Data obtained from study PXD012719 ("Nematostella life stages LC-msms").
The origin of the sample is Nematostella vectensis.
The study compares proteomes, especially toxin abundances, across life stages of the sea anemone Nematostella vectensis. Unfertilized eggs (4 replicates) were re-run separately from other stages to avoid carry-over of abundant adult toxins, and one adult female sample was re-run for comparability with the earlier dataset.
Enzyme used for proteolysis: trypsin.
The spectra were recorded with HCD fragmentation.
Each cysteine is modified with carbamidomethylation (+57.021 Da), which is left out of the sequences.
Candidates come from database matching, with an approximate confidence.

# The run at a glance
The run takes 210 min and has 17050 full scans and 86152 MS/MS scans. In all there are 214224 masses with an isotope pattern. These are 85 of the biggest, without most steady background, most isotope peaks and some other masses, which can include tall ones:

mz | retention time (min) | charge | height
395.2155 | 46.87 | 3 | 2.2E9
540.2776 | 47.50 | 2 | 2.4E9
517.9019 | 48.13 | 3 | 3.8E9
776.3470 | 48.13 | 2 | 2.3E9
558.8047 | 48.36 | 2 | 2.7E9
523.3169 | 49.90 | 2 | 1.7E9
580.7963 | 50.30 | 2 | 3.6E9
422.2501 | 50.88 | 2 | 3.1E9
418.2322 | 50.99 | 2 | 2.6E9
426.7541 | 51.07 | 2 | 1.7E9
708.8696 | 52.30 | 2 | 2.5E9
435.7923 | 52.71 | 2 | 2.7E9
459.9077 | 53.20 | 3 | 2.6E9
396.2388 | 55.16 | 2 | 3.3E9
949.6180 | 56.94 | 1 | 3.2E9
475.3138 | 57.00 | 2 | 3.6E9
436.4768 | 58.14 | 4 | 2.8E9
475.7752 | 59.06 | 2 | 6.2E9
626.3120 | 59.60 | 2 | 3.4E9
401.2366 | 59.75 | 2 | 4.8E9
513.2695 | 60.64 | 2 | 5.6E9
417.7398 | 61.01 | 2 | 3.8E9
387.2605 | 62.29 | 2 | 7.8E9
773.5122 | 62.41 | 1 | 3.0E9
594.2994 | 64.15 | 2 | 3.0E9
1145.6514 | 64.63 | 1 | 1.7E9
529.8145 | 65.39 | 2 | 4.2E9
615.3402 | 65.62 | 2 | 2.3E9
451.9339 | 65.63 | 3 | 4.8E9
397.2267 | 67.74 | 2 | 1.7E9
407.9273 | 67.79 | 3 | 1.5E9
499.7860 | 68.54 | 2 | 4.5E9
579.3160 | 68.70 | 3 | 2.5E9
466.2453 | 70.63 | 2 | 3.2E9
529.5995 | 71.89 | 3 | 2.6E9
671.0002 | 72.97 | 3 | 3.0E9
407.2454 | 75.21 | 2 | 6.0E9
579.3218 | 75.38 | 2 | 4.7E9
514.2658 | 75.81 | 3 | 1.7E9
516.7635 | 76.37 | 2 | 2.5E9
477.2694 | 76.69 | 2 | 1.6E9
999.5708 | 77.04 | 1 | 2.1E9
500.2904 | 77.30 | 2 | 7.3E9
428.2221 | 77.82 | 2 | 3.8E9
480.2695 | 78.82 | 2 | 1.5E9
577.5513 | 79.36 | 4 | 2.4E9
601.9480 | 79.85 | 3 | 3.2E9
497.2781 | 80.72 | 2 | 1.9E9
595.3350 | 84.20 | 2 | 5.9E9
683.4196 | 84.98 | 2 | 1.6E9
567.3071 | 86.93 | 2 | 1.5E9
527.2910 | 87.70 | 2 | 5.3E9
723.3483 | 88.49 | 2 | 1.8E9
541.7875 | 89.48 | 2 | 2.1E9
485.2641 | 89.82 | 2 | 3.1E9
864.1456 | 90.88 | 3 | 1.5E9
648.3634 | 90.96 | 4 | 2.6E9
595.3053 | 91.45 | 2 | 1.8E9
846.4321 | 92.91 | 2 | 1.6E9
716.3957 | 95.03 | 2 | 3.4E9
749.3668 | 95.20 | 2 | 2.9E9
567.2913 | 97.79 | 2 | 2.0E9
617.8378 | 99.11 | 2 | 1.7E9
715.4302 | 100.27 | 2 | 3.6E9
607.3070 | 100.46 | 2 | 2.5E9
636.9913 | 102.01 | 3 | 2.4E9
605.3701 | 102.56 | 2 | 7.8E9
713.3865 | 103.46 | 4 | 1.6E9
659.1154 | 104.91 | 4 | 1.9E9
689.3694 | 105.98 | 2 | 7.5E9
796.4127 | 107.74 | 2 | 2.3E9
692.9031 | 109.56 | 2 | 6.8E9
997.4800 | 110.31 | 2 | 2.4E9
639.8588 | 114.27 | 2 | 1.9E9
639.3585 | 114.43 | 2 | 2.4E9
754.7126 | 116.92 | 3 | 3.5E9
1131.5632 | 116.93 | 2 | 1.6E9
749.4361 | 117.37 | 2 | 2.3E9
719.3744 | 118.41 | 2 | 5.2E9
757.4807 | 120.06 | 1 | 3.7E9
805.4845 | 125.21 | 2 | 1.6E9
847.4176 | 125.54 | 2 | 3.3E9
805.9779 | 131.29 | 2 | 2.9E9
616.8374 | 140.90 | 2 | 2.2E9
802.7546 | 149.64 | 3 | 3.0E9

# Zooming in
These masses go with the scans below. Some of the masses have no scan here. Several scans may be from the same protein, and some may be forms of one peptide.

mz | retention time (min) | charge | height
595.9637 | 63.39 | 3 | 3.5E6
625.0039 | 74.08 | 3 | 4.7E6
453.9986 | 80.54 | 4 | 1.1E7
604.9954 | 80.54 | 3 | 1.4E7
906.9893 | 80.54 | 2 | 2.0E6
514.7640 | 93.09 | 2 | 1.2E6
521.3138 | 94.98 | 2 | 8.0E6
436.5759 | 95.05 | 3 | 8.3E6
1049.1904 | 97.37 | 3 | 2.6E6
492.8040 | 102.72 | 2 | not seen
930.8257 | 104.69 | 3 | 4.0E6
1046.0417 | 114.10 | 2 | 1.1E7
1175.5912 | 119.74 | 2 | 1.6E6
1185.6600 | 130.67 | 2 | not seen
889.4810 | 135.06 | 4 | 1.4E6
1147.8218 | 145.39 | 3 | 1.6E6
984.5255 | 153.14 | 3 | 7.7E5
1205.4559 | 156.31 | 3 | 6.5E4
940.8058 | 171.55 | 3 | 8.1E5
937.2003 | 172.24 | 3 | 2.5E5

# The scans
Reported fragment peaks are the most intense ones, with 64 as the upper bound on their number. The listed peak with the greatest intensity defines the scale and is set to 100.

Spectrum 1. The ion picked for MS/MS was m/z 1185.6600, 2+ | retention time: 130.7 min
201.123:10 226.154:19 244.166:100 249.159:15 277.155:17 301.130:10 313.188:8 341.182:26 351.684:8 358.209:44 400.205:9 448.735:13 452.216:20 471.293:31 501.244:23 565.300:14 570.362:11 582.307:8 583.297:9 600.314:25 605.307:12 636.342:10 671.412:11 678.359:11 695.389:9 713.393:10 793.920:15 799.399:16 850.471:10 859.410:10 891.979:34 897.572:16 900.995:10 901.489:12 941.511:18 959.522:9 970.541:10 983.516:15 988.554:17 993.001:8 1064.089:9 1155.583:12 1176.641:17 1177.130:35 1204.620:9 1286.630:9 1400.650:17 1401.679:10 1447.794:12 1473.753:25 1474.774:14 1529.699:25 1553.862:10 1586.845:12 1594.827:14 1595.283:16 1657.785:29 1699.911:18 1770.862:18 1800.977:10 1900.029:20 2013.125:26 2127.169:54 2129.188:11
Proposed peptide: YIVSQGAIRPLCDLLTVLNPK, probability 0.90
Source protein: Importin subunit alpha (NEMVEDRAFT_v1g169201, A7SD78)
Marked peaks: internal TV 201.12, y2-H2O 226.15, y2 244.17, a2 249.16, b2 277.16, y3-NH3 341.18, y3 358.21, y4 471.29, y5 570.36, y6 671.41, b14^2 793.92, b15^2 850.47, b16-H2O^2 891.98, y8 897.57, b16^2 901.00, b16^2 M+1 901.49, b17-H2O^2 941.51, b9-H2O 970.54, b9 988.55, b19^2 1064.09, p-H2O^2 1176.64, b13 1473.75, b14 1586.85, b15 1699.91, b16 1800.98, b17 1900.03, b18 2013.13, b19 2127.17

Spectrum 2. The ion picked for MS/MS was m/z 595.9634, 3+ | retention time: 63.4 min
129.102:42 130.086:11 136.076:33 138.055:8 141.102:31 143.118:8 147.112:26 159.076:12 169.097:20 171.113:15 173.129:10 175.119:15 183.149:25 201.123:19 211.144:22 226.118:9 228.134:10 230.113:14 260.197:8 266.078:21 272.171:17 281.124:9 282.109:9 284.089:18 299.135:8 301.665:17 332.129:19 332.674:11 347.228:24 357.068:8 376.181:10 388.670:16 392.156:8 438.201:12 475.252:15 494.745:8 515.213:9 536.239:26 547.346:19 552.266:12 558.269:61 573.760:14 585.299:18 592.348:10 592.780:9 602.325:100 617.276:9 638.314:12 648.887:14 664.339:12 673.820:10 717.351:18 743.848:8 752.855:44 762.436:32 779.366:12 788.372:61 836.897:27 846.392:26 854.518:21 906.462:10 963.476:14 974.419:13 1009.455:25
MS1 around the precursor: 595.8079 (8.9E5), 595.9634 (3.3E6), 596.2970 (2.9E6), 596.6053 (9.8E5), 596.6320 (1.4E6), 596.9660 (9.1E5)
Proposed peptide: LPAGTLSHYEDPTATGR, probability 0.99
Source protein: Nicalin (NEMVEDRAFT_v1g191831, A7SNU3)
Marked peaks: imm. Y 136.08, internal PA-CO 141.10, internal GT 159.08, internal PA 169.10, internal LS-CO 173.13, y1 175.12, a2 183.15, internal LS 201.12, b2 211.14, internal PAG 226.12, internal AGT 230.11, y6^2 301.67, y16^3 558.27, y10^2 573.76, y6-NH3 585.30, b11^2 592.78, y6 602.33, y11^2 617.28, y12^2 673.82, y7 717.35, y14-H2O^2 743.85, y14^2 752.86, y15-H2O^2 779.37, y15^2 788.37, y16^2 836.90, y8 846.39, y9 1009.46

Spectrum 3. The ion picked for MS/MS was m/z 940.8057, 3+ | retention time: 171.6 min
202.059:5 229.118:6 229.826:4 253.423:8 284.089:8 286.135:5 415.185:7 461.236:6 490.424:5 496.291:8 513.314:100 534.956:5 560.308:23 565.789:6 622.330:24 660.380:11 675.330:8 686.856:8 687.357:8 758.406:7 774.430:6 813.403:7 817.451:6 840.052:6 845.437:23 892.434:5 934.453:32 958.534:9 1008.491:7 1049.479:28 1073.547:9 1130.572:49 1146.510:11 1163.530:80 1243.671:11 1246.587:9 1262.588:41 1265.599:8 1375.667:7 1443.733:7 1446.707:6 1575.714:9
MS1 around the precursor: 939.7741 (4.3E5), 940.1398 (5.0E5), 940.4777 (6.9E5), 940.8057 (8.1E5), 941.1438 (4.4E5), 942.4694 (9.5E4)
Proposed peptide: SPLYVDGLLDGIEALVNDCNFPQLR at M+2, probability 0.98
Source protein: non-specific serine/threonine protein kinase (NEMVEDRAFT_v1g10896, A7SW88)
Marked peaks: internal LD 229.12, b4 461.24, y4-NH3 496.29, y4 513.31, b5 560.31, y5 660.38, b6 675.33, y6 774.43, b8 845.44, y7 934.45, b9 958.53, y8 1049.48, b10 1073.55, b11 1130.57, y9-NH3 1146.51, y9 1163.53, b12 1243.67, y10 1262.59, y11 1375.67, b14 1443.73, y12 1446.71

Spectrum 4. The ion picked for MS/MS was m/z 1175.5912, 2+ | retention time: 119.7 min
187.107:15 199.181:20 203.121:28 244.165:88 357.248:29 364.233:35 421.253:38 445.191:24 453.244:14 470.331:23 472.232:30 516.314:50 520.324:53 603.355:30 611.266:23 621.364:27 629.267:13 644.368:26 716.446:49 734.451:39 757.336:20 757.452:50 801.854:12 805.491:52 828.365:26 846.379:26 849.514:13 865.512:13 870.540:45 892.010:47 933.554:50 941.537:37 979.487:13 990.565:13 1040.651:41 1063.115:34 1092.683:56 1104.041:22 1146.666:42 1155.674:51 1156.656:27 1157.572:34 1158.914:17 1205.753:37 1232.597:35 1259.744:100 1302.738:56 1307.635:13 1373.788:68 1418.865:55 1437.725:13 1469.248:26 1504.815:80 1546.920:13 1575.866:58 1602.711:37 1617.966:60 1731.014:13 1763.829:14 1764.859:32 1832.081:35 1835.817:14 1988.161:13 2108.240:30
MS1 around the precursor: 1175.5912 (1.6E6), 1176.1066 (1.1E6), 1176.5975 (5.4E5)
Proposed peptide: SVEETTQAMAFDGIILQGQALK, probability 0.90
Source protein: Splicing factor U2AF subunit (NEMVEDRAFT_v1g228171, A7RJT7)
Marked peaks: b2 187.11, b4 445.19, y5 516.31, b6-H2O 629.27, y6 644.37, b7-H2O 757.34, y7 757.45, b8-H2O 828.37, b8 846.38, y8 870.54, y10 1040.65, y11 1155.67, y12 1302.74, y13 1373.79, y14 1504.82, y15 1575.87
Looks chimeric with: LLHGVTIAQGGVLPNIQAVLLPK, 2+, precursor 1176.21. Ions: y2 244.17, y3 357.25, b3 364.23, b4 421.25, y4 470.33, b5 520.32, b7 734.45, b8 805.49, b9 933.55, b10 990.57, b12 1146.67, y11 1205.75, b13 1259.74, y14 1418.87, y15 1546.92, y16 1617.97, b21 2108.24

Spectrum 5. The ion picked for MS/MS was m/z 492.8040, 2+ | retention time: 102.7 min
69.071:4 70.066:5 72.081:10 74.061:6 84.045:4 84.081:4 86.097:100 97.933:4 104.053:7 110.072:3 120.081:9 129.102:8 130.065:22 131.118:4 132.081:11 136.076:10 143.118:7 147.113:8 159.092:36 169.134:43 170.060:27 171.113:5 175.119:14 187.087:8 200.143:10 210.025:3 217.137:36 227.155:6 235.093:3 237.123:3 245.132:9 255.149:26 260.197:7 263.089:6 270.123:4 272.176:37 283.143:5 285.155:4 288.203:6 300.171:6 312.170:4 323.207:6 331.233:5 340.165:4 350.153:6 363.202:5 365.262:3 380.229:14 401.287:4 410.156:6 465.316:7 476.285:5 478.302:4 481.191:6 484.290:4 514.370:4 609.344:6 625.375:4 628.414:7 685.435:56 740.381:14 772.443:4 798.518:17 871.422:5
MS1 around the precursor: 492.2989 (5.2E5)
Proposed peptide: WLGNLLIR, probability 0.99
Source protein: All-trans-retinol 13,14-reductase (NEMVEDRAFT_v1g183264, A7RY06)
Marked peaks: imm. L/I 86.10, imm. W 159.09, y1 175.12, a2 272.18, internal LGN 285.16, y2 288.20, b2 300.17, y3 401.29, p-NH3^2 484.29, y4 514.37, y5 628.41, y6 685.44, y7 798.52
Looks chimeric with: IMMMFALK, 2+, precursor 492.76. Ions: y1 147.11, b2 245.13, y2 260.20, y3 331.23, y4 478.30, y5 609.34, y6 740.38, y7 871.42

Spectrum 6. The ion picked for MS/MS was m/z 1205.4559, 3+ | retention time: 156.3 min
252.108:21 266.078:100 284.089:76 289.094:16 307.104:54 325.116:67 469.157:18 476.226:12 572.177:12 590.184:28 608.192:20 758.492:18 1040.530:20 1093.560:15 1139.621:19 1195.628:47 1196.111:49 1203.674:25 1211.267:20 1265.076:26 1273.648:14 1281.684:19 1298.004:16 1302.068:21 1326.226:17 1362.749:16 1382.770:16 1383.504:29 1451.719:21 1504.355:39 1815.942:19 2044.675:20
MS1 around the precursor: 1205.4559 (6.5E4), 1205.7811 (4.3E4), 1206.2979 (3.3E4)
Proposed peptide: unassigned

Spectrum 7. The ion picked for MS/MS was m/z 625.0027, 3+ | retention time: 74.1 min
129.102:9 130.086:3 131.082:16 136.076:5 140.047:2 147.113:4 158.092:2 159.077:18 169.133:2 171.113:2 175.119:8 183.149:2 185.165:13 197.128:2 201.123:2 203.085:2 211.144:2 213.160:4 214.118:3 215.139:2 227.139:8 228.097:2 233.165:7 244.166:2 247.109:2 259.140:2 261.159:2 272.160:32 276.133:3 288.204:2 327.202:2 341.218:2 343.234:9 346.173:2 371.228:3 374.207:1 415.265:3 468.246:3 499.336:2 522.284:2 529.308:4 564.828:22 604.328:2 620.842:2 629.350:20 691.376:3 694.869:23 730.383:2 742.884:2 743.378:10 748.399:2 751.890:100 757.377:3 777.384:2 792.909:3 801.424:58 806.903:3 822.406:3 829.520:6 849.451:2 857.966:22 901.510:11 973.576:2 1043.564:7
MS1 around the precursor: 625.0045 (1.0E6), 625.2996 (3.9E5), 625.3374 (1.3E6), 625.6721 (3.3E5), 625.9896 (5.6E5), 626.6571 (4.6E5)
Proposed peptide: SALVNMEARPISGSALTR, probability 0.99
Source protein: Nicalin (NEMVEDRAFT_v1g191831, A7SNU3)
Marked peaks: a2 131.08, y1-NH3 158.09, b2 159.08, y1 175.12, internal PI-CO 183.15, internal LV-CO 185.17, internal LT-H2O 197.13, internal IS 201.12, internal PI 211.14, internal LV 213.16, internal VN 214.12, internal LT 215.14, a3 244.17, y2-NH3 259.14, b3 272.16, internal LVN 327.20, a4 343.23, b4 371.23, b5-NH3 468.25, y10^2 529.31, y11^2 564.83, y12-NH3^2 620.84, y12^2 629.35, y7 691.38, y13^2 694.87, b15^2 742.88, y14-NH3^2 743.38, y14^2 751.89, y15-NH3^2 792.91, y15^2 801.42, y16-NH3^2 849.45, y16^2 857.97, y9 901.51

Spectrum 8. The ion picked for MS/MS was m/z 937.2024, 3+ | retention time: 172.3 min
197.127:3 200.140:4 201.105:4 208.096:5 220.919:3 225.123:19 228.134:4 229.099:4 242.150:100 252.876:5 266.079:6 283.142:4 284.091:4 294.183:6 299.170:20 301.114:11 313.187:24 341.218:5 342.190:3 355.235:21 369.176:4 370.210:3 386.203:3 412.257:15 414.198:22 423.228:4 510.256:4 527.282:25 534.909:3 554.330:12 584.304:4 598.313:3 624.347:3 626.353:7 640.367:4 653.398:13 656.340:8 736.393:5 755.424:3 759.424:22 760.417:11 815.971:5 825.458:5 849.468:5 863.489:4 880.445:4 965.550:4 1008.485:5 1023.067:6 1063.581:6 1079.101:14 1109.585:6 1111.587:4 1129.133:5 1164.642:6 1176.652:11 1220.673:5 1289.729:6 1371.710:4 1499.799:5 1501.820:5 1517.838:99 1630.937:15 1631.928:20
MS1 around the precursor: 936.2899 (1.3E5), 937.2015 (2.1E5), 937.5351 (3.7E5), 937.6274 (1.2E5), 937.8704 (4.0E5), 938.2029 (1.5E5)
Proposed peptide: LQIQAVIDANIIPMLIDVLNKAEFK, probability 0.99
Source protein: Importin subunit alpha (NEMVEDRAFT_v1g169201, A7SD78)
Marked peaks: internal KA 200.14, internal PM-CO 201.11, b2-NH3 225.12, internal NI 228.13, internal PM 229.10, b2 242.15, y2 294.18, internal QAV 299.17, internal DAN 301.11, internal IQA 313.19, internal NII 341.22, b3 355.24, internal QIQ 370.21, internal IQAV 412.26, internal IDAN 414.20, y3 423.23, b5 554.33, b6 653.40, y6 736.39, y13^2 759.42, y14^2 815.97, y7 849.47, b8-H2O 863.49, y9 1063.58, y19^2 1079.10, y10 1176.65, y11 1289.73, y13 1517.84, y14 1630.94, y14 M+1 1631.93

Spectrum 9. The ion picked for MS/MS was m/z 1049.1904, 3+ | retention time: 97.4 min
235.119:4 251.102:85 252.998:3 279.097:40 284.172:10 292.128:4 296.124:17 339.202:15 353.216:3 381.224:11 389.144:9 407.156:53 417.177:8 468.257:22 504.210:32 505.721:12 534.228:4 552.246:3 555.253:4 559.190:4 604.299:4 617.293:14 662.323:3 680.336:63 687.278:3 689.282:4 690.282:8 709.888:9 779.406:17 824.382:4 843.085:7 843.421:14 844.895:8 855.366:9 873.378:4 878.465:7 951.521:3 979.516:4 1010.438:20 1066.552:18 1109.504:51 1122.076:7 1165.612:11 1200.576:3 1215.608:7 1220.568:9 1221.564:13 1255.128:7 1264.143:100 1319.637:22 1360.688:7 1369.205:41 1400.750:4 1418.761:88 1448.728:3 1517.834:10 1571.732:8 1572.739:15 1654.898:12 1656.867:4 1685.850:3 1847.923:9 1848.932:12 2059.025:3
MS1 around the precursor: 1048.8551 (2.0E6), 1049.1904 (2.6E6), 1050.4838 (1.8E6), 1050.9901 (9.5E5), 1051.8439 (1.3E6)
Proposed peptide: DYQPIPGMSENASVHVPGVVSTVVPDSPHK at M+2, probability 0.99
Source protein: Splicing factor U2AF subunit (NEMVEDRAFT_v1g228171, A7RJT7)
Marked peaks: internal PH 235.12, a2 251.10, b2 279.10, y2 284.17, internal YQ 292.13, internal QPI 339.20, internal VPGV 353.22, y3 381.22, b3-H2O 389.14, b3 407.16, y4 468.26, b4 504.21, internal PDSPH 534.23, b5 617.29, y6-H2O 662.32, y6 680.34, y14^2 709.89, y7 779.41, y8 878.47, y9 979.52, y10 1066.55, y11 1165.61, y24^2 1215.61, y25-H2O^2 1255.13, y25^2 1264.14, y27-NH3^2 1360.69, y27^2 1369.21, y14-H2O 1400.75, y14 1418.76, y15 1517.83, y16 1654.90

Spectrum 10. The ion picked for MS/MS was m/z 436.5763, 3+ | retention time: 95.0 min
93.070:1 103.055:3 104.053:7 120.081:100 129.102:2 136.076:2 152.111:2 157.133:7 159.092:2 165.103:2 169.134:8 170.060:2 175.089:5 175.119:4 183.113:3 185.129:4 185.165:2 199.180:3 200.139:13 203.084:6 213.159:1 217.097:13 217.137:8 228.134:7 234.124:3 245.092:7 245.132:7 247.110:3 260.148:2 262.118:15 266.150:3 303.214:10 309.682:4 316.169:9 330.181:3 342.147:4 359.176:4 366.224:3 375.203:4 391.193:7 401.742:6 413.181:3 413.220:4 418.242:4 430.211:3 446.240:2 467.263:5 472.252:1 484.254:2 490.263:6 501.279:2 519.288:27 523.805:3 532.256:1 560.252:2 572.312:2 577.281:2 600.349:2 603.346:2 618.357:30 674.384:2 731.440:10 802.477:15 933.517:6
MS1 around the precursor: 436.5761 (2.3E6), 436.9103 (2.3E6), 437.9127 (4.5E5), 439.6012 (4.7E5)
Proposed peptide: FNLMAIVTDRK, probability 0.99
Source protein: UCH37-like C-terminal domain-containing protein (NEMVEDRAFT_v1g244748, A7SEQ2)
Marked peaks: imm. M 104.05, imm. F 120.08, y1-H2O 129.10, y2^2 152.11, internal AI-CO 157.13, internal MA-CO 175.09, internal AI 185.13, internal IV-CO 185.17, internal NL-CO 200.14, internal MA 203.08, internal IV 213.16, internal LM-CO 217.14, internal NL 228.13, a2 234.12, b2-NH3 245.09, internal LM 245.13, y4^2 260.15, b2 262.12, y2 303.21, y5^2 309.68, internal LMA 316.17, internal NLM 359.18, y6^2 366.22, b3 375.20, y7^2 401.74, y3 418.24, internal NLMA 430.21, y8^2 467.26, internal VTDR 472.25, y4-H2O 501.28, y4 519.29, y9^2 523.81, b5-NH3 560.25, b5 577.28, y5-H2O 600.35, y5 618.36, y6 731.44, y7 802.48, y8 933.52

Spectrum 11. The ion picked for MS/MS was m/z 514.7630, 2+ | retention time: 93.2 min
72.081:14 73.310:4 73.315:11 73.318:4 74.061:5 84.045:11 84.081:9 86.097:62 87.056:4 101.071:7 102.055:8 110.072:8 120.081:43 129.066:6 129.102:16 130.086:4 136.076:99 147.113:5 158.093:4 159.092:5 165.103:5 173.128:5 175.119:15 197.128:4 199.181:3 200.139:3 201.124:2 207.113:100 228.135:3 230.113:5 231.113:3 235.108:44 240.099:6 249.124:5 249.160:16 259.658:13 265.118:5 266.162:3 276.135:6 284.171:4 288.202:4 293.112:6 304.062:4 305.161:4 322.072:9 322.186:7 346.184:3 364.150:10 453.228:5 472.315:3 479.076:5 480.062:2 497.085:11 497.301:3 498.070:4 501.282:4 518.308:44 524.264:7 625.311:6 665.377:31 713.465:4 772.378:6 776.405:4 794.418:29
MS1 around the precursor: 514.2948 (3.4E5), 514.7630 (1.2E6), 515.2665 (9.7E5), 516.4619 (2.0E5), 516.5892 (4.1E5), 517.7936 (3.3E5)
Proposed peptide: AYEFPVFR, probability 0.98
Source protein: Nicalin (NEMVEDRAFT_v1g191831, A7SNU3)
Marked peaks: imm. V 72.08, imm. E-H2O 84.05, imm. E 102.06, imm. F 120.08, imm. Y 136.08, y1-NH3 158.09, y1 175.12, internal PV 197.13, a2 207.11, b2 235.11, y4^2 259.66, internal YE-CO 265.12, internal YE 293.11, y2-NH3 305.16, y2 322.19, b3 364.15, y4-NH3 501.28, y4 518.31, y5 665.38, y6-H2O 776.41, y6 794.42

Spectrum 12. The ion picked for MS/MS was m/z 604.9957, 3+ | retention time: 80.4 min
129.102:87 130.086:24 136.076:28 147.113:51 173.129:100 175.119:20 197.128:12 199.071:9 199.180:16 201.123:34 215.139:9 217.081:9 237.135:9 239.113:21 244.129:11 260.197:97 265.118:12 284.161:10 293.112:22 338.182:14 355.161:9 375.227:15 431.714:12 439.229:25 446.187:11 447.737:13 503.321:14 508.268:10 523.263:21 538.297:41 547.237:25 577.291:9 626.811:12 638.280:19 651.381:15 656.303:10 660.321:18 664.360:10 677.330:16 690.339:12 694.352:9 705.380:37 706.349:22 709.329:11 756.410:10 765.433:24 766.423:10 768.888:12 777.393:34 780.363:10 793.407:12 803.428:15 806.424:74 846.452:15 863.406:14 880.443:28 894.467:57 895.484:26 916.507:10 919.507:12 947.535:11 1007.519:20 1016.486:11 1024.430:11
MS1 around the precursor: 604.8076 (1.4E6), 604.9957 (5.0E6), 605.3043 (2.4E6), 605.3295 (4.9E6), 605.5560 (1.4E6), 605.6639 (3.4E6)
Proposed peptide: SLTHVLNELTSDKDLK, probability 0.99
Source protein: All-trans-retinol 13,14-reductase (NEMVEDRAFT_v1g183264, A7RY06)
Marked peaks: y1-H2O 129.10, y1-NH3 130.09, y1 147.11, a2 173.13, internal LT-H2O 197.13, b2 201.12, internal LT 215.14, internal HV 237.14, internal TH 239.11, internal DK 244.13, y2 260.20, b3-H2O 284.16, internal THV 338.18, y3 375.23, b4 439.23, internal SDKD 446.19, b8^2 447.74, y4 503.32, b5 538.30, b6 651.38, y6 705.38, y13^2 756.41, b7 765.43, b14-NH3^2 768.89, b14^2 777.39, y7 806.42, b8 894.47, y8 919.51

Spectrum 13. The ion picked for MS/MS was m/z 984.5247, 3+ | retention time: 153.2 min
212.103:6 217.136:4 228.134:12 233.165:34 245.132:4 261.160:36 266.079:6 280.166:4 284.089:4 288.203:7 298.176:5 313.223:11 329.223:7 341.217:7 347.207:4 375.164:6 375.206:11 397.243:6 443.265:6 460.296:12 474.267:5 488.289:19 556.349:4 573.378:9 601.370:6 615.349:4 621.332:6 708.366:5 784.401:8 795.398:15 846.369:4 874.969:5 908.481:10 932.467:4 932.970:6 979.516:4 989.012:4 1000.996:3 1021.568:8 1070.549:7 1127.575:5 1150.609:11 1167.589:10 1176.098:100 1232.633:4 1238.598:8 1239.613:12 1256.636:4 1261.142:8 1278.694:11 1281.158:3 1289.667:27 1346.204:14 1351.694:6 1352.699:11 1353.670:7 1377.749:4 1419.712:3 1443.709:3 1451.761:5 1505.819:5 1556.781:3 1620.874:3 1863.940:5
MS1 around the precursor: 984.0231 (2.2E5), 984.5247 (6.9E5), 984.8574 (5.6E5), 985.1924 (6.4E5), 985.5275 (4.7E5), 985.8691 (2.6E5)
Proposed peptide: IFIGGLPNYLNEDQVKELLSSFGELR, probability 0.99
Source protein: Splicing factor U2AF subunit (NEMVEDRAFT_v1g228171, A7RJT7)
Marked peaks: internal PN 212.10, internal LN 228.13, a2 233.17, b2 261.16, y2 288.20, internal IGGL 341.22, internal PNY 375.16, y4 474.27, b5 488.29, a6 573.38, b6 601.37, y5 621.33, y6 708.37, y7 795.40, y8 908.48, y16^2 932.47, y16^2 M+1 932.97, y17^2 989.01, y9 1021.57, y18^2 1070.55, y19^2 1127.58, y10 1150.61, y20-NH3^2 1167.59, y20^2 1176.10, y21^2 1232.63, y22^2 1261.14, y11 1278.69, y23-NH3^2 1281.16, y23^2 1289.67, y24^2 1346.20, y12 1377.75, y25^2 1419.71, y13 1505.82, b14-H2O 1556.78, y14 1620.87, y16 1863.94

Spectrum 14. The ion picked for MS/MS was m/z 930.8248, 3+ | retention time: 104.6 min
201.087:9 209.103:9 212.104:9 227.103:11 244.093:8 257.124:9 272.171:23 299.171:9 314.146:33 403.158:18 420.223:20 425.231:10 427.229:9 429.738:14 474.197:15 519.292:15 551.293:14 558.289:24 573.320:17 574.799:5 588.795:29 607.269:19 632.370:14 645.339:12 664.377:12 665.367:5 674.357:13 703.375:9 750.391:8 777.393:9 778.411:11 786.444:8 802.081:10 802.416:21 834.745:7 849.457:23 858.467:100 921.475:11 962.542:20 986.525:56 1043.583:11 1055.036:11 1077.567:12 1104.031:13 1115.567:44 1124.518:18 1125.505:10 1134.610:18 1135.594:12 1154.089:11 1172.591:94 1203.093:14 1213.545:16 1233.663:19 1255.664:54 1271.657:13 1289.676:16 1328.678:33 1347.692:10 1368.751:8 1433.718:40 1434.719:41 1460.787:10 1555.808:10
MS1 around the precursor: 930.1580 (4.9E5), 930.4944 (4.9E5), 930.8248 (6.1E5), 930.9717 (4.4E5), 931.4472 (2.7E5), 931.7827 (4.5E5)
Proposed peptide: AHTQIINAIDGVGGLGVGEGAPEIVTGSR at M+2, probability 0.99
Source protein: Dynein axonemal assembly factor 10 (NEMVEDRAFT_v1g195059, A7SZU3)
Marked peaks: b2 209.10, internal PE 227.10, internal GEG 244.09, internal INA 299.17, y4 420.22, b8^2 425.23, y8^2 429.74, y5 519.29, b5 551.29, y11^2 558.29, y6 632.37, b6 664.38, b14^2 674.36, b8 849.46, y8 858.47, b20-H2O^2 921.48, b9 962.54, y10 986.53, b10 1077.57, y11 1115.57, b24^2 1135.59, y12 1172.59, b12 1233.66, y13 1271.66, y14 1328.68, b14 1347.69, b15 1460.79, y17 1555.81

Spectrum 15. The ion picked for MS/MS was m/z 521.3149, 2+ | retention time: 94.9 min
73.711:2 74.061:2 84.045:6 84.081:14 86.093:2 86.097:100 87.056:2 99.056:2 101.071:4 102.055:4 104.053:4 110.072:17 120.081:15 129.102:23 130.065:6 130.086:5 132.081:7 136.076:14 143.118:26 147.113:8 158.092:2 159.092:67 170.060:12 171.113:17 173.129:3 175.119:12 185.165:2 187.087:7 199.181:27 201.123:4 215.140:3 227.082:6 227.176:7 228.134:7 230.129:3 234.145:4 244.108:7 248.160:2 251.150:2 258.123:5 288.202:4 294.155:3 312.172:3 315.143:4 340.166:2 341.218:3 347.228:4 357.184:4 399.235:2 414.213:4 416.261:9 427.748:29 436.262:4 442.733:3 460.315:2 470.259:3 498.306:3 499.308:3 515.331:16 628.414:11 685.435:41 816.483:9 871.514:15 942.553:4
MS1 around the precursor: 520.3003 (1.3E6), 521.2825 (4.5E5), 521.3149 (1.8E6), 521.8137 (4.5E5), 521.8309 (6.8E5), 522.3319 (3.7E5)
Proposed peptide: VAWGLVQIR, probability 0.99
Source protein: C2 domain-containing protein (NEMVEDRAFT_v1g2545, A7T4P5)
Marked peaks: imm. Q-NH3 84.05, imm. L/I 86.10, imm. Q 101.07, a2 143.12, y1-NH3 158.09, imm. W 159.09, b2 171.11, y1 175.12, internal VQ 228.13, internal AW-CO 230.13, internal WG 244.11, internal AW 258.12, y2 288.20, internal AWG 315.14, y3-NH3 399.24, b4 414.21, y3 416.26, y7-NH3^2 427.75, y7^2 436.26, y4-NH3 498.31, y4 515.33, y5 628.41, y6 685.44, y7 871.51, y8 942.55
Looks chimeric with: IINLEILSK, 2+, precursor 521.83. Ions: y1 147.11, b2 227.18, y2 234.15, b3 341.22, y3 347.23, y4 460.32, y7 816.48

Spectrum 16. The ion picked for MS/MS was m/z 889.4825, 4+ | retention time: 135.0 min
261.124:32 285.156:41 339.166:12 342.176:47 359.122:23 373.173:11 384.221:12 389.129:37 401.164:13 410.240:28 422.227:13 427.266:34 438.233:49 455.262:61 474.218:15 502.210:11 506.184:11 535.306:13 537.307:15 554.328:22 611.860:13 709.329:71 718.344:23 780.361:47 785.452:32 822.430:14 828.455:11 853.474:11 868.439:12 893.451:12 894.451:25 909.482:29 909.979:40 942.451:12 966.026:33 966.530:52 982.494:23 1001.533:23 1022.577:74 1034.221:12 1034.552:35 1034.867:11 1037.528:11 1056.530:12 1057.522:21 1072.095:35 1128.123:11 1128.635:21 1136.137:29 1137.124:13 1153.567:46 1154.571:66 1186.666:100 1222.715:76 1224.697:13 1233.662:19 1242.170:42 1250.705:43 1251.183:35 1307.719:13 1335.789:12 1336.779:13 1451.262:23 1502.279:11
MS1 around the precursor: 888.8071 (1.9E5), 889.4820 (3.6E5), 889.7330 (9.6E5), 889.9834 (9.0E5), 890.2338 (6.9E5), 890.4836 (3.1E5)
Proposed peptide: AVGNIVTGDDIQTQVILNCHALPNLLHLLSSTK, probability 0.99
Source protein: Importin subunit alpha (NEMVEDRAFT_v1g169201, A7SD78)
Marked peaks: internal GNI 285.16, b4 342.18, internal VTGD 373.17, y7-H2O^2 384.22, internal TGDD 389.13, internal GDDI 401.16, y4 422.23, a5 427.27, b5-NH3 438.23, b5 455.26, y5 535.31, b6-NH3 537.31, b6 554.33, y11^2 611.86, y7 785.45, y16^2 909.48, y16^2 M+1 909.98, b10 942.45, y17^2 966.03, y17^2 M+1 966.53, y18^2 1022.58, y28^3 1034.22, y28^3 M+1 1034.55, b11-H2O 1037.53, y19^2 1072.10, y20^2 1136.14, y21^2 1186.67, y11 1222.72, y22-NH3^2 1242.17, y22^2 1250.71, y12 1335.79, b28-NH3^2 1502.28

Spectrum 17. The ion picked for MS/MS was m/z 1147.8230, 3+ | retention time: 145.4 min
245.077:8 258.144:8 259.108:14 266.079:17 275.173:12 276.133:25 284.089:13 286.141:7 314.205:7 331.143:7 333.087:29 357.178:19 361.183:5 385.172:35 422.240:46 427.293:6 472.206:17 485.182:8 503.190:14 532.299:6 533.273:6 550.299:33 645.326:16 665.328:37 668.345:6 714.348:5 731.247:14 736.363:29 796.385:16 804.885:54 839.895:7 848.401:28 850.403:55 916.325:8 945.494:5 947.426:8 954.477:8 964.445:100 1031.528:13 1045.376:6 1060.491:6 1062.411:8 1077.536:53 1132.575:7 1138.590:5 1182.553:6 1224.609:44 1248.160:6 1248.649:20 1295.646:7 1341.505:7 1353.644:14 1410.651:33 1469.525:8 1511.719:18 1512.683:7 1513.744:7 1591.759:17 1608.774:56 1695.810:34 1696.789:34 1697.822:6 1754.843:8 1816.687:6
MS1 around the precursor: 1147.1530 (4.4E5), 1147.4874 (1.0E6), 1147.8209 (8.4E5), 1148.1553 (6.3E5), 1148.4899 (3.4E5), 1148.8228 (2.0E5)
Proposed peptide: no confident match

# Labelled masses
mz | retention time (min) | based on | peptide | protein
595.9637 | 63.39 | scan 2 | LPAGTLSHYEDPTATGR | Nicalin (A7SNU3)
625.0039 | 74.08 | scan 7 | SALVNMEARPISGSALTR | Nicalin (A7SNU3)
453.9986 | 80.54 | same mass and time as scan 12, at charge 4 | SLTHVLNELTSDKDLK | All-trans-retinol 13,14-reductase (A7RY06)
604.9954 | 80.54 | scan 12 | SLTHVLNELTSDKDLK | All-trans-retinol 13,14-reductase (A7RY06)
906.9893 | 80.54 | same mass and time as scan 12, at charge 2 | SLTHVLNELTSDKDLK | All-trans-retinol 13,14-reductase (A7RY06)
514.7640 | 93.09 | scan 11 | AYEFPVFR | Nicalin (A7SNU3)
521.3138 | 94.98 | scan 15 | VAWGLVQIR | C2 domain-containing protein (A7T4P5)
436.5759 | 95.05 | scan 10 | FNLMAIVTDRK | UCH37-like C-terminal domain-containing protein (A7SEQ2)
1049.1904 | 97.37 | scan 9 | DYQPIPGMSENASVHVPGVVSTVVPDSPHK at M+2 | Splicing factor U2AF subunit (A7RJT7)
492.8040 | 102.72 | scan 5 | WLGNLLIR | All-trans-retinol 13,14-reductase (A7RY06)
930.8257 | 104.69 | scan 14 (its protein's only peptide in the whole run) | AHTQIINAIDGVGGLGVGEGAPEIVTGSR at M+2 | Dynein axonemal assembly factor 10 (A7SZU3) (rests on one peptide)
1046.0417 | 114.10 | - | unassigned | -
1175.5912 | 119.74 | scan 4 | SVEETTQAMAFDGIILQGQALK | Splicing factor U2AF subunit (A7RJT7)
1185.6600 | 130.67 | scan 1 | YIVSQGAIRPLCDLLTVLNPK | Importin subunit alpha (A7SD78)
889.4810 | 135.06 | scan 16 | AVGNIVTGDDIQTQVILNCHALPNLLHLLSSTK | Importin subunit alpha (A7SD78)
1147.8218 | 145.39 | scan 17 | unassigned | -
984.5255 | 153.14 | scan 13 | IFIGGLPNYLNEDQVKELLSSFGELR | Splicing factor U2AF subunit (A7RJT7)
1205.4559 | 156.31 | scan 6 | unassigned | -
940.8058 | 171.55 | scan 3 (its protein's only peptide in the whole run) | SPLYVDGLLDGIEALVNDCNFPQLR at M+2 | non-specific serine/threonine protein kinase (A7SW88) (rests on one peptide)
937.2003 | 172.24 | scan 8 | LQIQAVIDANIIPMLIDVLNKAEFK | Importin subunit alpha (A7SD78)

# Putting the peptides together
- Scans 1, 8 and 16: 3 peptides of Importin subunit alpha (NEMVEDRAFT_v1g169201, A7SD78). These scans cover residues 309-341, 361-385 and 408-428 of its 527 residues.
- Scans 2, 7 and 11: 3 peptides of Nicalin (NEMVEDRAFT_v1g191831, A7SNU3). These scans cover residues 40-47, 61-78 and 378-394 of its 563 residues.
- Scans 4, 9 and 13: 3 peptides of Splicing factor U2AF subunit (NEMVEDRAFT_v1g228171, A7RJT7). These scans cover residues 61-82 and 88-143 of its 332 residues.
- Scans 5 and 12: 2 peptides of All-trans-retinol 13,14-reductase (NEMVEDRAFT_v1g183264, A7RY06). These scans cover residues 235-242 and 259-274 of its 626 residues.